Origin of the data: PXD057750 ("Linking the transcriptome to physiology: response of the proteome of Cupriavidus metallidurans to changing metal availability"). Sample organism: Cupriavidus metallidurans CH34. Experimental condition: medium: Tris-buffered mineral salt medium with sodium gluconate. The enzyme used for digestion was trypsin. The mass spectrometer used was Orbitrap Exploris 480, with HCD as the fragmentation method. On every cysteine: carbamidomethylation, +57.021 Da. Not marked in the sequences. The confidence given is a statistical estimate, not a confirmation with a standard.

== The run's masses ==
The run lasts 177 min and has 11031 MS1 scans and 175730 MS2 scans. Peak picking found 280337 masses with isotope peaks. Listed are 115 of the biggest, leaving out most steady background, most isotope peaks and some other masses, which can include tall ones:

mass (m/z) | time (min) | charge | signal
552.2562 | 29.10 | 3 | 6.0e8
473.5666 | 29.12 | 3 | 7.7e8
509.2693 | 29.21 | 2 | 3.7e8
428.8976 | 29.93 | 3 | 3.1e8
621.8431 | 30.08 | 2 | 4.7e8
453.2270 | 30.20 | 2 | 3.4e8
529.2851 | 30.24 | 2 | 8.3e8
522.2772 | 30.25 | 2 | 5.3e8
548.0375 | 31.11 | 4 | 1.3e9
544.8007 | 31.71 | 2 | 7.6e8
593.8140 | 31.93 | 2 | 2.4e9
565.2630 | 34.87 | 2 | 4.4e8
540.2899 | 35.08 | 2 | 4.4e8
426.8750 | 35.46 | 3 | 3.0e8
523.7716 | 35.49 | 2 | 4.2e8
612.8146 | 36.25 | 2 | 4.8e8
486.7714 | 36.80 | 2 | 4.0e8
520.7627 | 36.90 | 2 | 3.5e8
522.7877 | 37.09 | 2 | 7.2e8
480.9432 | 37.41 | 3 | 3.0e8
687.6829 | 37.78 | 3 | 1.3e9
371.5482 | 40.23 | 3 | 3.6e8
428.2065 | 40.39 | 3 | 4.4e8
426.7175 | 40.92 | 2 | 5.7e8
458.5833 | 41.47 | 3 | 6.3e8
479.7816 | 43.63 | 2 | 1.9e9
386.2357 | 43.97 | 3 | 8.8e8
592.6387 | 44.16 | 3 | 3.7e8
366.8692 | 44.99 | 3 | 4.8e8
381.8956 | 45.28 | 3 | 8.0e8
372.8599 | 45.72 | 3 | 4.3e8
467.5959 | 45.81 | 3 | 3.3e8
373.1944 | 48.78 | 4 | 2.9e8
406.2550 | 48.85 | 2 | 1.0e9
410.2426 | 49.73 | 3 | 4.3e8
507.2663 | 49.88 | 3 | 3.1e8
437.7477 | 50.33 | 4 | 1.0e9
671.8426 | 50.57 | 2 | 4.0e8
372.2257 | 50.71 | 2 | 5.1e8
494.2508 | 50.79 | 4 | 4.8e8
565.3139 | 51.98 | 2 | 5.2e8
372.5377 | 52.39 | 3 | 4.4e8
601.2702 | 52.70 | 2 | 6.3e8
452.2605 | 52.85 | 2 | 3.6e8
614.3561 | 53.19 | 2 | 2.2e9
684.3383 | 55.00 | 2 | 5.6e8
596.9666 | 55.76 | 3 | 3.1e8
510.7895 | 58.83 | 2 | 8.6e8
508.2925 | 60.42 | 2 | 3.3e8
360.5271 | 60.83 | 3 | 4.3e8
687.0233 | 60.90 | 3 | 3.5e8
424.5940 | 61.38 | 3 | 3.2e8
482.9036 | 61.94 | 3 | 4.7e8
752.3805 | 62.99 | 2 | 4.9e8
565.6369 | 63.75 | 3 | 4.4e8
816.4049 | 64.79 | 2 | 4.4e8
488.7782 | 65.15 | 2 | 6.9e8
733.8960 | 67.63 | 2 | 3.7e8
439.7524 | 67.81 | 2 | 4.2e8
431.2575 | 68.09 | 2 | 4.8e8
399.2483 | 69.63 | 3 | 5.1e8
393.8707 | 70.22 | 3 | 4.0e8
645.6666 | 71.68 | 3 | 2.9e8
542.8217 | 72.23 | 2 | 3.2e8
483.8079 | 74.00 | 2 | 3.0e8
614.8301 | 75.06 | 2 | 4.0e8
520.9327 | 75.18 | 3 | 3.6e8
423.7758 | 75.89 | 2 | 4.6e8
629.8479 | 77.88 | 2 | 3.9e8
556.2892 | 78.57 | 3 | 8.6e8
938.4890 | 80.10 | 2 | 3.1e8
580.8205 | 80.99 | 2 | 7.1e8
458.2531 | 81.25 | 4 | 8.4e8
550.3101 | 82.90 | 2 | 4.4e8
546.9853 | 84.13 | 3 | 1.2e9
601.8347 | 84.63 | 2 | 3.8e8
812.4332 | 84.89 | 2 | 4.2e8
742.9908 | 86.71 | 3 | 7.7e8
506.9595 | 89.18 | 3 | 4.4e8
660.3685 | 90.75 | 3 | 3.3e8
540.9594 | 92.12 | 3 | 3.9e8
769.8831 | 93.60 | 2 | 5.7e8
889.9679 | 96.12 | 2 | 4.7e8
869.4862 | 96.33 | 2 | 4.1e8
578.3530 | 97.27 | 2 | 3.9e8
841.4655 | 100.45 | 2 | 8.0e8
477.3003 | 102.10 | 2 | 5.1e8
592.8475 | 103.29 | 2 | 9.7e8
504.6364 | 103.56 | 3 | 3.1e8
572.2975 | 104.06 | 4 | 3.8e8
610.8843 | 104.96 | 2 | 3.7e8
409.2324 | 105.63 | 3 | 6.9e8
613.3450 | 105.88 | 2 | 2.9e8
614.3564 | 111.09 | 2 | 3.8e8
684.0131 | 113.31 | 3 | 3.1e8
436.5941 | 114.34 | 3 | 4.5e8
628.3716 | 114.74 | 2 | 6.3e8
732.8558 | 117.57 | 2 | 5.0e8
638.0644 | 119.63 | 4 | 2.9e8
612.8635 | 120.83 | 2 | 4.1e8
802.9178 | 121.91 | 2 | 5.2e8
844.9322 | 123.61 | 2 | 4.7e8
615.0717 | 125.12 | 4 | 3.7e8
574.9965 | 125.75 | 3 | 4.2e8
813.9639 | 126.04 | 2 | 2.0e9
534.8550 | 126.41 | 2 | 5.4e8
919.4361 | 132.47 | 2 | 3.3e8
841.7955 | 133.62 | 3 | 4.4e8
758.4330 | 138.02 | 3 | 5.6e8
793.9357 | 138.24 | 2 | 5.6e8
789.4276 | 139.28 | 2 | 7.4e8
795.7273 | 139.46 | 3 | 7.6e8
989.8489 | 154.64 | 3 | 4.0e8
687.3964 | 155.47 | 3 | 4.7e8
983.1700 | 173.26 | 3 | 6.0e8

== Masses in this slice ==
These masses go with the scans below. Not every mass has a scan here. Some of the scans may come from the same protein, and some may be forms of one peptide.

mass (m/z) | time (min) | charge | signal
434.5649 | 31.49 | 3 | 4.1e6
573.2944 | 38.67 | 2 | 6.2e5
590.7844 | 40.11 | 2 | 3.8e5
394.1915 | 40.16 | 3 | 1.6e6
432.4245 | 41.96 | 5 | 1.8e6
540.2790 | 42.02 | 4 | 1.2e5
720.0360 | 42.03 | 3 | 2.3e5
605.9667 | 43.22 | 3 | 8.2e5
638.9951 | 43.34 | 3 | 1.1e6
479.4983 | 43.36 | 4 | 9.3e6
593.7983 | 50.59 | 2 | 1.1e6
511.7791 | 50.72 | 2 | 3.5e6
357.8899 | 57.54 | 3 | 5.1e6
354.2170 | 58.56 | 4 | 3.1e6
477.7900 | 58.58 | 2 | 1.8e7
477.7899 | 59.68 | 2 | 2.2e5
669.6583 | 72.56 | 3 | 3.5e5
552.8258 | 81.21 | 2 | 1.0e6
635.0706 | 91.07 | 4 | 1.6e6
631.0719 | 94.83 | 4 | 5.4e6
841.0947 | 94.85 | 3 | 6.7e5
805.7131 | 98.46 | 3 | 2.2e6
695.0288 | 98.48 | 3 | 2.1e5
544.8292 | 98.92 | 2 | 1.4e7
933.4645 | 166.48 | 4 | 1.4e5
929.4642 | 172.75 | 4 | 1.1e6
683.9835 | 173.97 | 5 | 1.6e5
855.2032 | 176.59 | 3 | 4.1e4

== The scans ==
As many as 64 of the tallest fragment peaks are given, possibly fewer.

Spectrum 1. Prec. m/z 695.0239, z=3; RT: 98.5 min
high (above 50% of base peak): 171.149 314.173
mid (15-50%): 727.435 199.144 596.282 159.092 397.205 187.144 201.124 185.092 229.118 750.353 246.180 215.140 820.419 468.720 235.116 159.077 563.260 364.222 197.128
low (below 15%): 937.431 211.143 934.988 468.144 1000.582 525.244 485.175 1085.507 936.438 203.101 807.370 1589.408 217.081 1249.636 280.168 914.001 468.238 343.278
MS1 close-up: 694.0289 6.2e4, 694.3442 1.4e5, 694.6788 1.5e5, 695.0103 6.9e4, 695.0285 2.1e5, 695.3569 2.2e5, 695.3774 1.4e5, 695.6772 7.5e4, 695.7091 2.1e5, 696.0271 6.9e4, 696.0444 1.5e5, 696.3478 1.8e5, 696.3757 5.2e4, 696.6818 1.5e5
Best candidate: TSHAQAPGWFTTAPVEAIAK [fairly high]
From: Acetyl-CoA acetyltransferase (atoB, Q1LS84)
Peaks accounted for: 159.09 imm W; 201.12 y2-17; 314.17 EAI internal; 364.22 y7^2; 468.72 b9^2; 525.24 b5; 596.28 b6; 727.44 y7; 750.35 b8; 936.44 b9; 1000.58 y10

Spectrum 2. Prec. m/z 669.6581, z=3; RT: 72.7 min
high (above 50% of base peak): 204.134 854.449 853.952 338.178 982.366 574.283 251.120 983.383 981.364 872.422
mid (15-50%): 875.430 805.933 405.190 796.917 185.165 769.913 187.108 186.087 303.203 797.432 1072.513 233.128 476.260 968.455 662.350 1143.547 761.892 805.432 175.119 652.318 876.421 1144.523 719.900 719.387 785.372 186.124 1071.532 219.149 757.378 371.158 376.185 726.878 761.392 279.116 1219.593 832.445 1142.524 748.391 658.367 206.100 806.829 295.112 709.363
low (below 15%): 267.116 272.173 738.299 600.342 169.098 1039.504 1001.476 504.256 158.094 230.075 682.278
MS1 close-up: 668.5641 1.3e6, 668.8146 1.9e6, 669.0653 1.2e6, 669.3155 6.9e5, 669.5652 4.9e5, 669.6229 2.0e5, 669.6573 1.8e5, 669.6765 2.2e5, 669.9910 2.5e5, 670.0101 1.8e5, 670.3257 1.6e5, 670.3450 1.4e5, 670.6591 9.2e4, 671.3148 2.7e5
Best candidate: AGASHATIYPYGPFPTGDGK [fairly high]
From: L-carnitine dehydratase/bile acid-inducible protein F (CoA-transferase family) (Rmet_3834, Q1LGM2)
Peaks accounted for: 186.12 y2-18; 187.11 y2-17; 204.13 y2; 376.19 y4; 574.28 y6; 709.36 b8; 872.42 b9; 875.43 y9; 968.46 y19^2

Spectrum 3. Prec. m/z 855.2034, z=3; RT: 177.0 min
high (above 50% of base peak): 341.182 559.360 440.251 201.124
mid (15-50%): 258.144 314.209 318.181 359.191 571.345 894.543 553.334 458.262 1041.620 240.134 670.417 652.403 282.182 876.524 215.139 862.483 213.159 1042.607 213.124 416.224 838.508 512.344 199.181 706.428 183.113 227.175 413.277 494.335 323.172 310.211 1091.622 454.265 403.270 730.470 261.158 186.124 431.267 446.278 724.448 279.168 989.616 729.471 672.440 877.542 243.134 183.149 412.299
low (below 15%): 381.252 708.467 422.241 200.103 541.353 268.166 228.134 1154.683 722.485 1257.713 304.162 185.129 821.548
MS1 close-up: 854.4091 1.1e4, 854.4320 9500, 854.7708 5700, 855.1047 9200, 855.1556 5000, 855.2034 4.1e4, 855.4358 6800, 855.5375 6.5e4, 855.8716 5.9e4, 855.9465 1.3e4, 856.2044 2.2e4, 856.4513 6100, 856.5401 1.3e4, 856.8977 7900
Best candidate: SAVTVLVVSLLLTLIFGLKLFGLF [fairly high]
From: Succinate dehydrogenase cytochrome b556 subunit (sdhC, Q1LKG3)
Peaks accounted for: 240.13 b3-18; 258.14 b3; 261.16 y2-18; 279.17 y2; 314.21 TVL internal; 318.18 y3-18; 341.18 b4-18; 359.19 b4; 413.28 VTVL internal; 431.27 LIFG internal; 440.25 b5-18; 446.28 FGLK internal; 458.26 b5; 553.33 b6-18; 571.35 b6; 652.40 b7-18; 670.42 b7; 724.45 y6; 838.51 b9-18; 894.54 y8; 1041.62 y9; 1154.68 y10

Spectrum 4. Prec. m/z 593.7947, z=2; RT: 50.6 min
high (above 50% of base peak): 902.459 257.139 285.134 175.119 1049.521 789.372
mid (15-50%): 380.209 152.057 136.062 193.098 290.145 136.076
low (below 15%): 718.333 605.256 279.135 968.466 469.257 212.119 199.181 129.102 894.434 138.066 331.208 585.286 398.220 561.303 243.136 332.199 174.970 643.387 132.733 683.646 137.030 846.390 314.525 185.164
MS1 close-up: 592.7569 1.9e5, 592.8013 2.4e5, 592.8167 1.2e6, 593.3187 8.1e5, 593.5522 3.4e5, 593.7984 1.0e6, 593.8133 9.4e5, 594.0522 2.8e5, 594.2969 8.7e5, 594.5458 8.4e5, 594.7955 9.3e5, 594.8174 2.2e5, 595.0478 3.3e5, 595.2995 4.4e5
Best candidate: HFLALGEEDR [high]
From: GCN5-related N-acetyltransferase (Rmet_3378, Q1LHX6)
Peaks accounted for: 175.12 y1; 257.14 a2; 285.13 b2; 290.15 y2; 332.20 FLA internal; 380.21 b3-18; 398.22 b3; 469.26 b4; 585.29 precursor-17^2; 605.26 y5; 718.33 y6; 789.37 y7; 902.46 y8; 1049.52 y9

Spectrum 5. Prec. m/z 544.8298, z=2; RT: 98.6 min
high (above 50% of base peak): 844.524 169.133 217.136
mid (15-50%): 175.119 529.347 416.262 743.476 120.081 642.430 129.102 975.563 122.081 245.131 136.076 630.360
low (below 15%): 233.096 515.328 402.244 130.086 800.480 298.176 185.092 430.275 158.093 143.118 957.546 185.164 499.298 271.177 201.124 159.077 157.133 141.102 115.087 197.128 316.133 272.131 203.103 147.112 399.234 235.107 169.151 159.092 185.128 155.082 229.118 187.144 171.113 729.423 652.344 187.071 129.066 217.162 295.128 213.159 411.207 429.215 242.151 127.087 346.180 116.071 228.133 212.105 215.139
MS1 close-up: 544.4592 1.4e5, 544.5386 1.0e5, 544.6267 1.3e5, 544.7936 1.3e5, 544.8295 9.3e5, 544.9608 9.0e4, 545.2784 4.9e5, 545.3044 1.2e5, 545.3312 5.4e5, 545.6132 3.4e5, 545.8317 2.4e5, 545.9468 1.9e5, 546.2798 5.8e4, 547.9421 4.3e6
Best candidate: IMTTLIGALR [high]
From: Acetyl-CoA acetyltransferase (atoB, Q1LS84)
Peaks accounted for: 129.07 GA internal; 143.12 IG-28 internal; 157.13 AL-28 internal; 158.09 y1-17; 171.11 IG internal; 175.12 y1; 185.09 TT-18 internal; 185.13 AL internal; 187.14 TL-28 internal; 197.13 TL-18 internal; 203.10 TT internal; 215.14 TL internal; 217.14 a2; 233.10 MT internal; 242.15 IGA internal; 245.13 b2; 271.18 y2-17; 346.18 b3; 399.23 y4-17; 416.26 y4; 429.22 b4-18; 529.35 y5; 642.43 y6; 743.48 y7; 844.52 y8; 957.55 y9-18; 975.56 y9

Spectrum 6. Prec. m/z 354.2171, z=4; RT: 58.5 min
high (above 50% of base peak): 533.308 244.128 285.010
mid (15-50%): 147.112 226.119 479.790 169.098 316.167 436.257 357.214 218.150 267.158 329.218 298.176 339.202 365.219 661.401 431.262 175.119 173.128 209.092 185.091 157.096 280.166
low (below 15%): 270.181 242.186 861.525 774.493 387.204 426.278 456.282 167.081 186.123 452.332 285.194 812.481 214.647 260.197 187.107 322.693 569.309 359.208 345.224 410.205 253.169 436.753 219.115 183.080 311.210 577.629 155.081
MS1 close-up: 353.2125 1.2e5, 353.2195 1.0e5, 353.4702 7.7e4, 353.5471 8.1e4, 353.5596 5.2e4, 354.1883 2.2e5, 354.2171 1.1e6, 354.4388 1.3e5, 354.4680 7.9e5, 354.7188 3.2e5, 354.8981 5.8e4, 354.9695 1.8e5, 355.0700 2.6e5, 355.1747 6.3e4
Best candidate: VDKIPSLKPAFAK [high]
From: Acetyl-CoA acetyltransferase (atoB, Q1LS84)
Peaks accounted for: 147.11 y1; 187.11 a2; 218.15 y2; 267.16 y5^2; 280.17 IPS-18 internal; 298.18 IPS internal; 311.21 SLK-18 internal; 316.17 PAF internal; 322.69 y6-17^2; 329.22 SLK internal; 357.21 DKI internal; 365.22 y3; 387.20 PAFA internal; 431.26 y8^2; 436.26 y4; 456.28 b4; 479.79 y9^2; 533.31 y5; 661.40 y6; 774.49 y7; 861.53 y8

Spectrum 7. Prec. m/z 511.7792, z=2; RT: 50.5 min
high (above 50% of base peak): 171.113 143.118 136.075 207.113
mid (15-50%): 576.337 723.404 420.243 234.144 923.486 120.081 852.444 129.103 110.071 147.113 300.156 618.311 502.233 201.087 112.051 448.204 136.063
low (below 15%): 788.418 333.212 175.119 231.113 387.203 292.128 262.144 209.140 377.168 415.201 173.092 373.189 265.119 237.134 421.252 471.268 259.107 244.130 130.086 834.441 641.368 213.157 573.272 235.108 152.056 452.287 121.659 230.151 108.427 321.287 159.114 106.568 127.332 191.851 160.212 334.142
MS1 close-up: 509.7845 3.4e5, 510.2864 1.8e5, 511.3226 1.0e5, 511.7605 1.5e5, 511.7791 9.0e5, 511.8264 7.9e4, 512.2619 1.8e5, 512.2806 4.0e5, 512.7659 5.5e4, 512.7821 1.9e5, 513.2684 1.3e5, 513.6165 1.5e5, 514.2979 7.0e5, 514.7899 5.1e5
Best candidate: VAEFGVSVSK [high]
From: GCN5-related N-acetyltransferase (Rmet_3378, Q1LHX6)
Peaks accounted for: 120.08 imm F; 129.10 y1-18; 130.09 y1-17; 143.12 a2; 147.11 y1; 171.11 b2; 173.09 AE-28 internal; 201.09 AE internal; 234.14 y2; 244.13 GVS internal; 300.16 b3; 333.21 y3; 334.14 EFG internal; 420.24 y4; 576.34 y6; 723.40 y7; 834.44 y8-18; 852.44 y8; 923.49 y9
Probably mixed in: AYGLGIADDK/2 at m/z 511.76, with 235.11 b2; 292.13 b3; 377.17 y3; 448.20 y4; 618.31 y6; 788.42 y8

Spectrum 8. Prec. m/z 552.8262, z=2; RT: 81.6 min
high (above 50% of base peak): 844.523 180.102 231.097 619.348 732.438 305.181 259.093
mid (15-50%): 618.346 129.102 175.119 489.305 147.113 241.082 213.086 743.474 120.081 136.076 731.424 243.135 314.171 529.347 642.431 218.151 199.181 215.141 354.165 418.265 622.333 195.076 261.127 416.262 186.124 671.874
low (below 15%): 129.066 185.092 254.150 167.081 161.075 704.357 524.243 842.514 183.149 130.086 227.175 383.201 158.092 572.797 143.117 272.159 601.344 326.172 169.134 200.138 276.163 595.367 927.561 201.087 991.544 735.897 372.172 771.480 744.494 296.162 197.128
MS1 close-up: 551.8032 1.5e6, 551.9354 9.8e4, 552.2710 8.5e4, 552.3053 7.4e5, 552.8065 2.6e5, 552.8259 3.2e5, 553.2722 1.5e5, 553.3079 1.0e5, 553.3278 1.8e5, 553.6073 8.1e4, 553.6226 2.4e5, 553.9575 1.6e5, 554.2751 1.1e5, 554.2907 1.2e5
Compared with scan 5, this peptide measures about 15.99 Da heavier. Recurring here: that scan's y1, y4, y5, y6, y7 and y8. Shifted by that mass: scan 5's b2 to 261.13.
Best candidate: IM(ox)TTLIGALR [high]
From: Acetyl-CoA acetyltransferase (atoB, Q1LS84)
Peaks accounted for: 158.09 y1-17; 175.12 y1; 197.13 b2-64; 261.13 b2; 416.26 y4; 529.35 y5; 642.43 y6; 743.47 y7; 844.52 y8; 927.56 y9-64
Probably mixed in: EELLEALSAK/2 at m/z 551.80, with 147.11 y1; 218.15 y2; 259.09 b2; 305.18 y3; 418.27 y4; 489.31 y5; 618.35 y6

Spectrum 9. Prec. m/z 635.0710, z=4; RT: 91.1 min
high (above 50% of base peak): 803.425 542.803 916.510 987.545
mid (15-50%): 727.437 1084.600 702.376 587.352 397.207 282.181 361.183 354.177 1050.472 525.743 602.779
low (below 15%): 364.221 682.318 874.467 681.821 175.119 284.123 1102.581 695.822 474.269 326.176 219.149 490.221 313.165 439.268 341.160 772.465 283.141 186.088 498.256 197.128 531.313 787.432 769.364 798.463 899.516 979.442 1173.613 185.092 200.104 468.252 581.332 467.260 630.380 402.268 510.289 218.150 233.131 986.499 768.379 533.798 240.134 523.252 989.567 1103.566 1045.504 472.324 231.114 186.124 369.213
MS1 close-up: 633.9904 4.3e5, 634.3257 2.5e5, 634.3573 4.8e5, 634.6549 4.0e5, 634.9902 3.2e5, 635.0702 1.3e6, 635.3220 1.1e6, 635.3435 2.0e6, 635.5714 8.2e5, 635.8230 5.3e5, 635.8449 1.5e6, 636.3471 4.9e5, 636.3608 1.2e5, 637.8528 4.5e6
Compared with scan 1, this peptide measures about 454.21 Da heavier. Shared peaks include that scan's y7 and y7^2. Shifted by that mass, divided by the ion's charge: scan 1's b5 to 979.44 (b9 here), b6 to 1050.47 (b10 here), b9^2 to 695.82 (b13^2 here).
Best candidate: M(ox)LGHTSHAQAPGWFTTAPVEAIAK [high]
From: Acetyl-CoA acetyltransferase (atoB, Q1LS84)
Peaks accounted for: 197.13 b2-64; 218.15 y2; 233.13 a2; 364.22 y7^2; 402.27 y4; 490.22 b9^2; 525.74 b10^2; 531.31 y5; 602.78 b12^2; 630.38 y6; 695.82 b13^2; 727.44 y7; 769.36 b14^2; 798.46 y8; 899.52 y9; 979.44 b9; 1050.47 b10
Probably mixed in: GGAPAITDLIGER/2 at m/z 635.34, with 175.12 y1; 186.09 b3; 283.14 b4; 354.18 b5; 361.18 y3; 467.26 b6; 474.27 y4; 587.35 y5; 702.38 y6; 803.43 y7; 916.51 y8; 987.55 y9; 1084.60 y10

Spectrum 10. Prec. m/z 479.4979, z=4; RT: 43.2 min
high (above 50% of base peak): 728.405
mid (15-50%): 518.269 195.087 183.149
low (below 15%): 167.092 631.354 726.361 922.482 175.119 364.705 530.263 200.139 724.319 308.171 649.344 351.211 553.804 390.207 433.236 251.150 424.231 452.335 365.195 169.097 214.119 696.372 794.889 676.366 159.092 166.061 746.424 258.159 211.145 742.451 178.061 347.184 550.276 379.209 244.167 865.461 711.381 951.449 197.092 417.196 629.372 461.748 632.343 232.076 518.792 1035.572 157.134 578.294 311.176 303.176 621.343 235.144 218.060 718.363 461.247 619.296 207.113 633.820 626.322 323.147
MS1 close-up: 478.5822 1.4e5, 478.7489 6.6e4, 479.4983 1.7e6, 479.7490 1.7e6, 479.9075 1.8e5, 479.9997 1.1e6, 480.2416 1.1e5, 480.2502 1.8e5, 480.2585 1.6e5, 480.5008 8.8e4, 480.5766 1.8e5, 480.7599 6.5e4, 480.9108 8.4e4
Best candidate: VNIHGGACALGHPIGASGAR [high]
From: Acetyl-CoA acetyltransferase (atoB, Q1LS84)
Peaks accounted for: 167.09 HG-28 internal; 175.12 y1; 183.15 PI-28 internal; 195.09 HG internal; 197.09 b2-17; 211.15 PI internal; 214.12 b2; 232.08 AC internal; 251.15 IH internal; 303.18 y3; 308.17 y10^3; 323.15 HGGA internal; 364.71 y8^2; 365.20 NIH internal; 379.21 ALGH internal; 390.21 y4; 424.23 y9-18^2; 433.24 y9^2; 461.25 y5; 461.75 y10^2; 518.27 y6; 530.26 y17^3; 553.80 y12^2; 578.29 b6; 621.34 a7; 631.35 y7; 633.82 y13^2; 649.34 b7; 711.38 y8-17; 726.36 y16^2; 728.41 y8; 794.89 y17^2; 865.46 y9; 922.48 y10; 1035.57 y11

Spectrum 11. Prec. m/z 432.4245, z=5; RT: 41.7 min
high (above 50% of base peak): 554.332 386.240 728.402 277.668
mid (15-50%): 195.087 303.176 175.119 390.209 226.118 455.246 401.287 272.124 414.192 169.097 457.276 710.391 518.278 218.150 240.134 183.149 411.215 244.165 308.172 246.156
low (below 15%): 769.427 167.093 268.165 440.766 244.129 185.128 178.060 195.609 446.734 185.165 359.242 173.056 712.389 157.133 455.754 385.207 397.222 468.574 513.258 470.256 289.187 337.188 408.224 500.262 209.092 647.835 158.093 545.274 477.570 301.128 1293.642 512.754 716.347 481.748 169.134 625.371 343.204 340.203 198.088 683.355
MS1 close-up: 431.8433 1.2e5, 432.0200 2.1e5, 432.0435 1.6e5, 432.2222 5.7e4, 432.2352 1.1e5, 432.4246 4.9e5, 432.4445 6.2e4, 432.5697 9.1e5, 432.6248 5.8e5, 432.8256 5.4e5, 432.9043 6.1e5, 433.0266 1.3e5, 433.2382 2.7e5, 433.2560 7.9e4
Relative to scan 10, the neutral mass is about 243.12 Da heavier. Shared peaks include that scan's y1, y3, y4, y6, y8 and y10^3.
Best candidate: DKVNIHGGACALGHPIGASGAR [high]
From: Acetyl-CoA acetyltransferase (atoB, Q1LS84)
Peaks accounted for: 158.09 y1-17; 175.12 y1; 195.61 y4^2; 226.12 b2-18; 244.13 b2; 246.16 y2; 268.17 PIG internal; 303.18 y3; 308.17 y10^3; 343.20 b3; 390.21 y4; 411.22 b8^2; 446.73 b9^2; 477.57 b14^3; 500.26 y6-18; 518.28 y6; 710.39 y8-18; 728.40 y8; 1293.64 b13

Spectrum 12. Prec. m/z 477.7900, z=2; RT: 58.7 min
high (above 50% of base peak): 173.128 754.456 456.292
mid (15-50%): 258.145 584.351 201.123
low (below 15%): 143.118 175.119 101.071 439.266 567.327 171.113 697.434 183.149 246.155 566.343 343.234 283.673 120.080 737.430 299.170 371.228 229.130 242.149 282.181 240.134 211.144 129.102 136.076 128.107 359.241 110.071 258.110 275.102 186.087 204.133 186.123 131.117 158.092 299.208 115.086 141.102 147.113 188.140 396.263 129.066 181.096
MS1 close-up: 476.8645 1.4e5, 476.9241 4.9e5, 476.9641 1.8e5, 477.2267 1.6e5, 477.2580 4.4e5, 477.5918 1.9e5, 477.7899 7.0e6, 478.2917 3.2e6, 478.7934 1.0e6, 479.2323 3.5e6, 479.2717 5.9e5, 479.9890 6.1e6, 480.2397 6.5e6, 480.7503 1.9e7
Best candidate: SLGLQPIAR [high]
From: Acetyl-CoA acetyltransferase (atoB, Q1LS84)
Peaks accounted for: 101.07 imm Q; 143.12 LG-28 internal; 158.09 y1-17; 171.11 LG internal; 173.13 a2; 175.12 y1; 183.15 PI-28 internal; 201.12 b2; 211.14 PI internal; 229.13 y2-17; 240.13 b3-18; 242.15 LQ internal; 246.16 y2; 258.15 b3; 282.18 PIA internal; 299.17 GLQ internal; 343.23 a4; 359.24 y3; 371.23 b4; 439.27 y4-17; 456.29 y4; 567.33 y5-17; 584.35 y5; 697.43 y6; 737.43 y7-17; 754.46 y7

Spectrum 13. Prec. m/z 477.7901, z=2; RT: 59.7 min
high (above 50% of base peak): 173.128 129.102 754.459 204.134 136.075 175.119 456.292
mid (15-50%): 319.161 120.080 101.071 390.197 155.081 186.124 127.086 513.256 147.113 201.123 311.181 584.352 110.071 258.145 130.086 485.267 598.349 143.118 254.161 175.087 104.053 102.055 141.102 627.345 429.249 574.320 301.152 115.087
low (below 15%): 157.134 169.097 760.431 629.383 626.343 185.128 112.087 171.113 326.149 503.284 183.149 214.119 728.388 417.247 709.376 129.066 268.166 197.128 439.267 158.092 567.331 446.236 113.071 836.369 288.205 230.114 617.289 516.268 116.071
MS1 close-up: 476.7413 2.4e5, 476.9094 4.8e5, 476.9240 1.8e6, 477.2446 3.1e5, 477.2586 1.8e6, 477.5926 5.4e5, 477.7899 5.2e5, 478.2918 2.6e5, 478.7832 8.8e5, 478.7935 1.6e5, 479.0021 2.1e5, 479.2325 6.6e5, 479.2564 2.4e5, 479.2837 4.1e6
The same precursor as scan 12. The peaks in common include that scan's b2, b3, y1, y4, y5 and y7.
Best candidate: SLGLQPIAR [high]
From: Acetyl-CoA acetyltransferase (atoB, Q1LS84)
Peaks accounted for: 101.07 imm Q; 112.09 imm R-17; 158.09 y1-17; 173.13 a2; 175.12 y1; 201.12 b2; 258.15 b3; 439.27 y4-17; 456.29 y4; 567.33 y5-17; 584.35 y5; 754.46 y7

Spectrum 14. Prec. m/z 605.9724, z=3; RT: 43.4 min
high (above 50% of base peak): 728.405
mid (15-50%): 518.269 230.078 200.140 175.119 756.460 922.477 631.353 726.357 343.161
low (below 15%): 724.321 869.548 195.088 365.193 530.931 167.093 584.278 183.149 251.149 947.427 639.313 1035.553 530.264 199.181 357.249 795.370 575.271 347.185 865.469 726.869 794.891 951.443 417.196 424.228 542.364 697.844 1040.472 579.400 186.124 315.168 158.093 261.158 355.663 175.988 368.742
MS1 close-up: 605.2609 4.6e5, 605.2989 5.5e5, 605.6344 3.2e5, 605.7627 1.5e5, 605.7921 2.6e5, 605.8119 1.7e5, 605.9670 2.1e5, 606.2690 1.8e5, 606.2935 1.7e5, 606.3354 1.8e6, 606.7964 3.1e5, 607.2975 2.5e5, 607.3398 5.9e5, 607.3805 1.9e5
Compared with scan 10, this peptide measures about 99.07 Da lighter. Shared peaks include that scan's y7, y8, y9, y10, y11, y16^2, y17^2 and y17^3.
Best candidate: NIHGGACALGHPIGASGAR [high]
From: Acetyl-CoA acetyltransferase (atoB, Q1LS84)
Peaks accounted for: 158.09 y1-17; 167.09 HG-28 internal; 175.12 y1; 195.09 HG internal; 200.14 a2; 251.15 IH internal; 347.19 b3-18; 365.19 b3; 424.23 y9-18^2; 518.27 y6; 530.26 y17^3; 584.28 b12-18^2; 631.35 y7; 697.84 y15^2; 726.36 y16^2; 728.41 y8; 794.89 y17^2; 865.47 y9; 922.48 y10; 951.44 b10; 1035.55 y11

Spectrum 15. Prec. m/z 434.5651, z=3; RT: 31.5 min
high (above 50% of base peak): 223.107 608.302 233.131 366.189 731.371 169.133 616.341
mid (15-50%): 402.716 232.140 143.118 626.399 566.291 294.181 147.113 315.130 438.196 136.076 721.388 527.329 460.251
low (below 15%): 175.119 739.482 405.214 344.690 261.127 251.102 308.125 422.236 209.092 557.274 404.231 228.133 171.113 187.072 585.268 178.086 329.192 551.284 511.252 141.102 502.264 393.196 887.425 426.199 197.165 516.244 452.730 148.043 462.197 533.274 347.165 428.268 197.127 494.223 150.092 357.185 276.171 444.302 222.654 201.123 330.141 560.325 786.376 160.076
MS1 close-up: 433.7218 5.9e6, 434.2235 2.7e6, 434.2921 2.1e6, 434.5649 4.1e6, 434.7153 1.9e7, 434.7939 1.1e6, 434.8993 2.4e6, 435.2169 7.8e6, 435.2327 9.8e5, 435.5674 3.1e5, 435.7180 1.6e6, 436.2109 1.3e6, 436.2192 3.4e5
Best candidate: AVGAVTDEDLRR [fairly high]
From: GCN5-related N-acetyltransferase (Rmet_3378, Q1LHX6)
Peaks accounted for: 143.12 a2; 171.11 b2; 175.12 y1; 222.65 y3^2; 228.13 b3; 344.69 y5^2; 393.20 y6-18^2; 444.30 y3; 452.73 y7^2; 502.26 y8^2; 566.29 y10^2; 786.38 y6-17; 887.43 y7-17
Probably mixed in: SYGVIDGR/2 at m/z 433.72, with 232.14 y2; 251.10 b2; 308.13 b3; 347.17 y3; 460.25 y4; 616.34 y6

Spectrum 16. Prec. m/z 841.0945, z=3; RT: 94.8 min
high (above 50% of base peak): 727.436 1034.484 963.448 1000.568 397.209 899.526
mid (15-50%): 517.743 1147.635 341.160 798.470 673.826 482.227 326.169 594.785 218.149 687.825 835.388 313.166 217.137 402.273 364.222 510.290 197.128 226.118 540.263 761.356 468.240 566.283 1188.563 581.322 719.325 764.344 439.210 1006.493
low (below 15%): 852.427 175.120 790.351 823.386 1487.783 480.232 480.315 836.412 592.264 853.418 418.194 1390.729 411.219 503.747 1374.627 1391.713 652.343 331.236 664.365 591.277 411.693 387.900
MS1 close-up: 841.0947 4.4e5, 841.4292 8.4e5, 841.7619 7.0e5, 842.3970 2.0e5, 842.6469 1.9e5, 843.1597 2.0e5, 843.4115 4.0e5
Relative to scan 9, the neutral mass is about 15.99 Da lighter. Recurring here: scan 9's y2, y4, y7, y7^2, y8 and y9. Shifted by that mass, divided by the ion's charge: that scan's b9 to 963.45, b9^2 to 482.23, b10 to 1034.48, b10^2 to 517.74, b12^2 to 594.79.
Best candidate: MLGHTSHAQAPGWFTTAPVEAIAK [high]
From: Acetyl-CoA acetyltransferase (atoB, Q1LS84)
Peaks accounted for: 197.13 PV internal; 217.14 a2; 218.15 y2; 226.12 APG internal; 326.17 PVE internal; 331.24 y3; 341.16 PGW internal; 364.22 y7^2; 397.21 APVE internal; 402.27 y4; 411.22 a4; 418.19 b8^2; 439.21 b4; 482.23 b9^2; 510.29 PVEAI internal; 517.74 b10^2; 540.26 b5; 566.28 b11^2; 594.79 b12^2; 687.83 b13^2; 727.44 y7; 761.36 b14^2; 764.34 b7; 798.47 y8; 835.39 b8; 899.53 y9; 963.45 b9; 1000.57 y10; 1006.49 a10; 1034.48 b10; 1147.64 y11; 1188.56 b12; 1374.63 b13; 1390.73 y13; 1487.78 y14

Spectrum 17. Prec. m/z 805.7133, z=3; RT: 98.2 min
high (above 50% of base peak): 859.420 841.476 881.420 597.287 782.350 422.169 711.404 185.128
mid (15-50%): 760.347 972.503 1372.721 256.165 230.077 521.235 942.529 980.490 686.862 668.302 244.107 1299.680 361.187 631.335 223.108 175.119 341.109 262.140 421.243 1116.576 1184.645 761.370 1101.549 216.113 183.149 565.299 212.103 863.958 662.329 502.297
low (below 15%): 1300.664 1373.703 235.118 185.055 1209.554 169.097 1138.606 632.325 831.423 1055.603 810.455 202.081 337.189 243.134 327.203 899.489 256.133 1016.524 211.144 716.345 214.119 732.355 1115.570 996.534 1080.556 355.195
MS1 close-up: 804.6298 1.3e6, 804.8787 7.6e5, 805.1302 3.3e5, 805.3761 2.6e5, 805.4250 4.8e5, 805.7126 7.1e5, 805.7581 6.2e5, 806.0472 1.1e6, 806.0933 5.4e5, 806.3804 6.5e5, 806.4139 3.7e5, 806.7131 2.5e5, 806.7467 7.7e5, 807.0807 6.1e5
Best candidate: no peptide assigned
Several fragments fit a peptide of similar m/z: AIAAQQAGEFKDEITPIEVVER/3 at m/z 805.42, with 175.12 y1; 185.13 b2; 256.17 b3; 327.20 b4; 502.30 y4; 841.48 y7; 942.53 y8; 1055.60 y9; 1184.65 y10; 1299.68 y11

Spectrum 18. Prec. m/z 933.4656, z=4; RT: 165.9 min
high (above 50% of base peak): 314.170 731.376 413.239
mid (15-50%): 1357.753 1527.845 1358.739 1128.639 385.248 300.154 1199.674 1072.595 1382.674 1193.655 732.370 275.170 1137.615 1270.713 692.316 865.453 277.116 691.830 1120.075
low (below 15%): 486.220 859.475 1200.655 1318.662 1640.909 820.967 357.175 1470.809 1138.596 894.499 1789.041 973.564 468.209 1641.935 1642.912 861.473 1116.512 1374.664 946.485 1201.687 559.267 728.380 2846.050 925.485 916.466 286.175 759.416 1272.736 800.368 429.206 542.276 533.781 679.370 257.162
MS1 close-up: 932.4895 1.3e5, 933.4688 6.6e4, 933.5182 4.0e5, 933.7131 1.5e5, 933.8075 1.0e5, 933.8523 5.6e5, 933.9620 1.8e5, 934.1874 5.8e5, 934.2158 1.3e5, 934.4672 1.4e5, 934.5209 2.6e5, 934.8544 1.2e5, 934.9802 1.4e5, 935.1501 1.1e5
Best candidate: KLDWNTGSVDLFEINEAFAVVPMAAM(ox)HDLDIPR [low]; or KLDWNTGSVDLFEINEAFAVVPM(ox)AAMHDLDIPR [very low]
From: Acetyl-CoA acetyltransferase (atoB, Q1LS84), if the peptide is right
Peaks accounted for (best match): 385.25 y3; 429.21 y11^3; 542.28 y9^2; 691.83 y12^2; 728.38 y6; 732.37 y13-18^2; 865.45 y7; 1116.51 b10; 1318.66 y12-64; 1382.67 y12
Probably mixed in: LAEVIEGADIFLGLSAAGVLKPEMVQK/3 at m/z 933.52, with 275.17 y2; 314.17 b3; 413.24 b4; 731.38 y6; 859.48 y7; 1128.64 y10; 1199.67 y11; 1270.71 y12; 1357.75 y13; 1527.85 y15

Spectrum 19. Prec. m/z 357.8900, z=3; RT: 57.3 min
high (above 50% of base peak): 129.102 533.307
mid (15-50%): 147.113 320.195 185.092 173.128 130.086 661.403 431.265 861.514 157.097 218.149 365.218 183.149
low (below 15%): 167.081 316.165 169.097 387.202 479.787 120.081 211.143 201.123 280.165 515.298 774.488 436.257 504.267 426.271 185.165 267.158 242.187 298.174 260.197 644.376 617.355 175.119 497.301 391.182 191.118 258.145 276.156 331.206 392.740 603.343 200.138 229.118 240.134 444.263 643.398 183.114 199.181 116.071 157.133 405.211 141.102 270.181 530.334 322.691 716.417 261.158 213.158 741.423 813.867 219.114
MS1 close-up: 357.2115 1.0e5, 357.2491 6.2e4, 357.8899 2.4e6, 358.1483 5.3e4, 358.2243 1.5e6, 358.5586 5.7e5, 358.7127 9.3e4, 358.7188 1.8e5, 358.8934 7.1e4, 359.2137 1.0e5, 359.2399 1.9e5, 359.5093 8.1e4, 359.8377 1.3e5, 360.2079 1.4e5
Against scan 6, the neutral mass is about 342.19 Da lighter. Recurring here: that scan's y4, y5, y5^2, y6, y7, y8, y8^2 and y9^2.
Best candidate: IPSLKPAFAK [high]
From: Acetyl-CoA acetyltransferase (atoB, Q1LS84)
Peaks accounted for: 120.08 imm F; 129.10 y1-18; 130.09 y1-17; 141.10 PA-28 internal; 147.11 y1; 157.10 PS-28 internal; 167.08 PS-18 internal; 169.10 PA internal; 183.11 y3^2; 183.15 a2; 185.09 PS internal; 191.12 AF-28 internal; 200.14 y2-18; 201.12 y2-17; 211.14 b2; 218.15 y2; 219.11 AF internal; 242.19 LK internal; 267.16 y5^2; 270.18 b5^2; 280.17 b3-18; 298.17 b3; 316.17 PAF internal; 320.20 y9^3; 322.69 y6-17^2; 331.21 y6^2; 365.22 y3; 387.20 PAFA internal; 426.27 PSLK internal; 431.27 y8^2; 436.26 y4; 444.26 KPAF internal; 479.79 y9^2; 533.31 y5; 644.38 y6-17; 661.40 y6; 774.49 y7; 861.51 y8

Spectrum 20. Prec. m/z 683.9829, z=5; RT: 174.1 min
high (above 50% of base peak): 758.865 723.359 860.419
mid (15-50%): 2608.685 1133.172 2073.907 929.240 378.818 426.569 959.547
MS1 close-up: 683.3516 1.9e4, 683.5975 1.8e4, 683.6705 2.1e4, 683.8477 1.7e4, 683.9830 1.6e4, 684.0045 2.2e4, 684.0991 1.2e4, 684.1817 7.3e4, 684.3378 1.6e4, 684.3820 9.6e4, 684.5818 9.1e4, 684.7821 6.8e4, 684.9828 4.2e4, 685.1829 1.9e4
Best candidate: FSALLSNGFIKVVILALIWGYLHHFCAGIR [low]
From: Succinate dehydrogenase cytochrome b556 subunit (sdhC, Q1LKG3), if the peptide is right
Peaks accounted for: 723.36 y6; 758.87 y12^2; 860.42 y7

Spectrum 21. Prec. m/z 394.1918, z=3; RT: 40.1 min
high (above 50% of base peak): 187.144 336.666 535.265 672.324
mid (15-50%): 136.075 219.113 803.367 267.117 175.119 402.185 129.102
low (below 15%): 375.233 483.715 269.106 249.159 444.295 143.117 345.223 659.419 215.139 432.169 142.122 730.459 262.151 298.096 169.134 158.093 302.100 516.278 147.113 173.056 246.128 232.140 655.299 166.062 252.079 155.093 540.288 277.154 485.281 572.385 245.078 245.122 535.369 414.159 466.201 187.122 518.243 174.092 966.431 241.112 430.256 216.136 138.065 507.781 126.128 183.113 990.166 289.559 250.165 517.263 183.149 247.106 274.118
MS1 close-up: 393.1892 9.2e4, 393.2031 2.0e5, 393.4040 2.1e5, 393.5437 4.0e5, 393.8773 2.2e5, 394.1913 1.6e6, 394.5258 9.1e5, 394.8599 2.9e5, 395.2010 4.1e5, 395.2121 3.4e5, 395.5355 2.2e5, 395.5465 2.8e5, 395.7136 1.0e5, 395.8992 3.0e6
Best candidate: TLYMHCLSR [high]
From: GCN5-related N-acetyltransferase (Rmet_3378, Q1LHX6)
Peaks accounted for: 136.08 imm Y; 158.09 y1-17; 175.12 y1; 187.14 a2; 215.14 b2; 241.11 MH-28 internal; 245.12 y2-17; 249.16 LY-28 internal; 262.15 y2; 269.11 MH internal; 277.15 LY internal; 298.10 HC internal; 336.67 y5^2; 375.23 y3; 402.19 y6^2; 432.17 YMH internal; 483.72 y7^2; 518.24 y4-17; 535.27 y4; 655.30 y5-17; 672.32 y5; 803.37 y6; 966.43 y7

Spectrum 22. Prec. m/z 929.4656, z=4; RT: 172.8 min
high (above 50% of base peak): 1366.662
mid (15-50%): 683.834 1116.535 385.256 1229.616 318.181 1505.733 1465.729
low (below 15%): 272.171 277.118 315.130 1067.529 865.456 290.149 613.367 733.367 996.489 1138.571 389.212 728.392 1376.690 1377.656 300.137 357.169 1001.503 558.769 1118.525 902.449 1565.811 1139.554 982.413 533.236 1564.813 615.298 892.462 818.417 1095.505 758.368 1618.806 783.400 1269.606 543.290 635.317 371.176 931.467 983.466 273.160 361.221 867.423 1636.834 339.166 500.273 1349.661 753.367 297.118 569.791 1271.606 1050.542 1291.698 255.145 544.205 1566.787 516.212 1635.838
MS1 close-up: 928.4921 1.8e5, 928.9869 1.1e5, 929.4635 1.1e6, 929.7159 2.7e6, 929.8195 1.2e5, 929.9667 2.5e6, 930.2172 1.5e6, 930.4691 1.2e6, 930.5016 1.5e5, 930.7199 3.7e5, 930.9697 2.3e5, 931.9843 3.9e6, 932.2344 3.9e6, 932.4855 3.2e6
Best candidate: KLDWNTGSVDLFEINEAFAVVPMAAMHDLDIPR [high]
From: Acetyl-CoA acetyltransferase (atoB, Q1LS84)
Peaks accounted for: 255.15 y2-17; 272.17 y2; 277.12 FE internal; 290.15 AFA internal; 297.12 NEA-18 internal; 300.14 PMA internal; 315.13 NEA internal; 318.18 FAV internal; 371.18 b6-17^2; 385.26 y3; 500.27 y4; 543.29 b4; 558.77 b10^2; 569.79 y10^2; 613.37 y5; 635.32 y11^2; 683.83 y12^2; 728.39 y6; 733.37 y13^2; 753.37 b13^2; 818.42 y15^2; 865.46 y7; 902.45 b8; 931.47 b16^2; 983.47 y18-17^2; 996.49 y8; 1001.50 b9; 1067.53 y9; 1116.54 b10; 1138.57 y10; 1229.62 b11; 1269.61 y11; 1366.66 y12; 1376.69 b12; 1465.73 y13; 1505.73 b13; 1564.81 y14; 1565.81 y14 isotope; 1618.81 b14; 1635.84 y15; 1636.83 y15 isotope

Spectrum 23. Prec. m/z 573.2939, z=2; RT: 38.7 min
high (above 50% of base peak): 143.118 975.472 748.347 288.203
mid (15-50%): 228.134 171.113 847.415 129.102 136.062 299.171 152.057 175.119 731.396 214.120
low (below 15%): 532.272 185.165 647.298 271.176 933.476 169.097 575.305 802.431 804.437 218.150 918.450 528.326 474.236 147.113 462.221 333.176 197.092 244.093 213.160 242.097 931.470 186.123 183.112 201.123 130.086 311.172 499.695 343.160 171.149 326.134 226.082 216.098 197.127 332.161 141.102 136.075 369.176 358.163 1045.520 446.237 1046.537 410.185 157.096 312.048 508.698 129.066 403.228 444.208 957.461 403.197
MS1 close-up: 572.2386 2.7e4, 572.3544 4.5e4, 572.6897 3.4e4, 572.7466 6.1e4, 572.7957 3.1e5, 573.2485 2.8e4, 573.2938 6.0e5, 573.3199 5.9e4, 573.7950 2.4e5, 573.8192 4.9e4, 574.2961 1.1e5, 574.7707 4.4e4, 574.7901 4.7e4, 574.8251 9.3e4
Against scan 15, the neutral mass is about 156.10 Da lighter. The peaks in common include that scan's b2, b3 and y1. Shifted by that mass: scan 15's y3 to 288.20 (y2 here).
Best candidate: AVGAVTDEDLR [high]
From: GCN5-related N-acetyltransferase (Rmet_3378, Q1LHX6)
Peaks accounted for: 129.07 GA internal; 129.10 VG-28 internal; 143.12 a2; 157.10 VG internal; 171.11 b2; 175.12 y1; 183.11 VT-18 internal; 201.12 VT internal; 228.13 b3; 271.18 y2-17; 288.20 y2; 299.17 b4; 358.16 EDL internal; 403.23 y3; 532.27 y4; 647.30 y5; 748.35 y6; 847.42 y7; 918.45 y8; 957.46 y9-18; 975.47 y9

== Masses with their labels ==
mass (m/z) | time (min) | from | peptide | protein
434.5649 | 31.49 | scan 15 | AVGAVTDEDLRR | GCN5-related N-acetyltransferase (Q1LHX6)
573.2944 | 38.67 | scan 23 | AVGAVTDEDLR | GCN5-related N-acetyltransferase (Q1LHX6)
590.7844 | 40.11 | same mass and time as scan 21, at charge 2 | TLYMHCLSR | GCN5-related N-acetyltransferase (Q1LHX6)
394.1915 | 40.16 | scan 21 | TLYMHCLSR | GCN5-related N-acetyltransferase (Q1LHX6)
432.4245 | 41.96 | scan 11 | DKVNIHGGACALGHPIGASGAR | atoB
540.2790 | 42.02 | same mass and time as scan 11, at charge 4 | DKVNIHGGACALGHPIGASGAR | atoB
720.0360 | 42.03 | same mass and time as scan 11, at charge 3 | DKVNIHGGACALGHPIGASGAR | atoB
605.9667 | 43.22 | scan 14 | NIHGGACALGHPIGASGAR | atoB
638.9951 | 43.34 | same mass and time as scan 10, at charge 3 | VNIHGGACALGHPIGASGAR | atoB
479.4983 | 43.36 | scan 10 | VNIHGGACALGHPIGASGAR | atoB
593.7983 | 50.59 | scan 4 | HFLALGEEDR | GCN5-related N-acetyltransferase (Q1LHX6)
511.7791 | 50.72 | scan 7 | VAEFGVSVSK | GCN5-related N-acetyltransferase (Q1LHX6)
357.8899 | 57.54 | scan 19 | IPSLKPAFAK | atoB
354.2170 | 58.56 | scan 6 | VDKIPSLKPAFAK | atoB
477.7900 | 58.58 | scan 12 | SLGLQPIAR | atoB
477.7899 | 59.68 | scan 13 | SLGLQPIAR | atoB
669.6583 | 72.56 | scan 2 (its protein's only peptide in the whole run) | AGASHATIYPYGPFPTGDGK | L-carnitine dehydratase/bile acid-inducible protein F (CoA-transferase family) (Q1LGM2) (rests on one peptide)
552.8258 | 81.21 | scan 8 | IM(ox)TTLIGALR | atoB
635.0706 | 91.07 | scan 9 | M(ox)LGHTSHAQAPGWFTTAPVEAIAK | atoB
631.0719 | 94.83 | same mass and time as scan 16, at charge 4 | MLGHTSHAQAPGWFTTAPVEAIAK | atoB
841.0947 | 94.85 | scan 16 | MLGHTSHAQAPGWFTTAPVEAIAK | atoB
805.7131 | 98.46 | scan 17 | unlabelled | -
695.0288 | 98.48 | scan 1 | TSHAQAPGWFTTAPVEAIAK | atoB
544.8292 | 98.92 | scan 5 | IMTTLIGALR | atoB
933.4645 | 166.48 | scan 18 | KLDWNTGSVDLFEINEAFAVVPMAAM(ox)HDLDIPR (only a guess) | atoB, if the peptide is right
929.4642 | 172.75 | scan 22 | KLDWNTGSVDLFEINEAFAVVPMAAMHDLDIPR | atoB
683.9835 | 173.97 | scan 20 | FSALLSNGFIKVVILALIWGYLHHFCAGIR (uncertain) | sdhC, if the peptide is right
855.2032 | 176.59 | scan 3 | SAVTVLVVSLLLTLIFGLKLFGLF | sdhC

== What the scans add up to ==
- Scans 1, 5, 6, 8, 9, 10, 11, 12, 13, 14, 16, 19 and 22: 10 peptides of Acetyl-CoA acetyltransferase (atoB, Q1LS84). These scans cover residues 227-239, 268-300 and 304-368 of its 394 residues. Scan 18 may belong here too.
- Scans 4, 7, 15, 21 and 23: 5 peptides of GCN5-related N-acetyltransferase (Rmet_3378, Q1LHX6). These scans cover residues 22-33, 62-71, 125-134 and 160-168 of its 245 residues.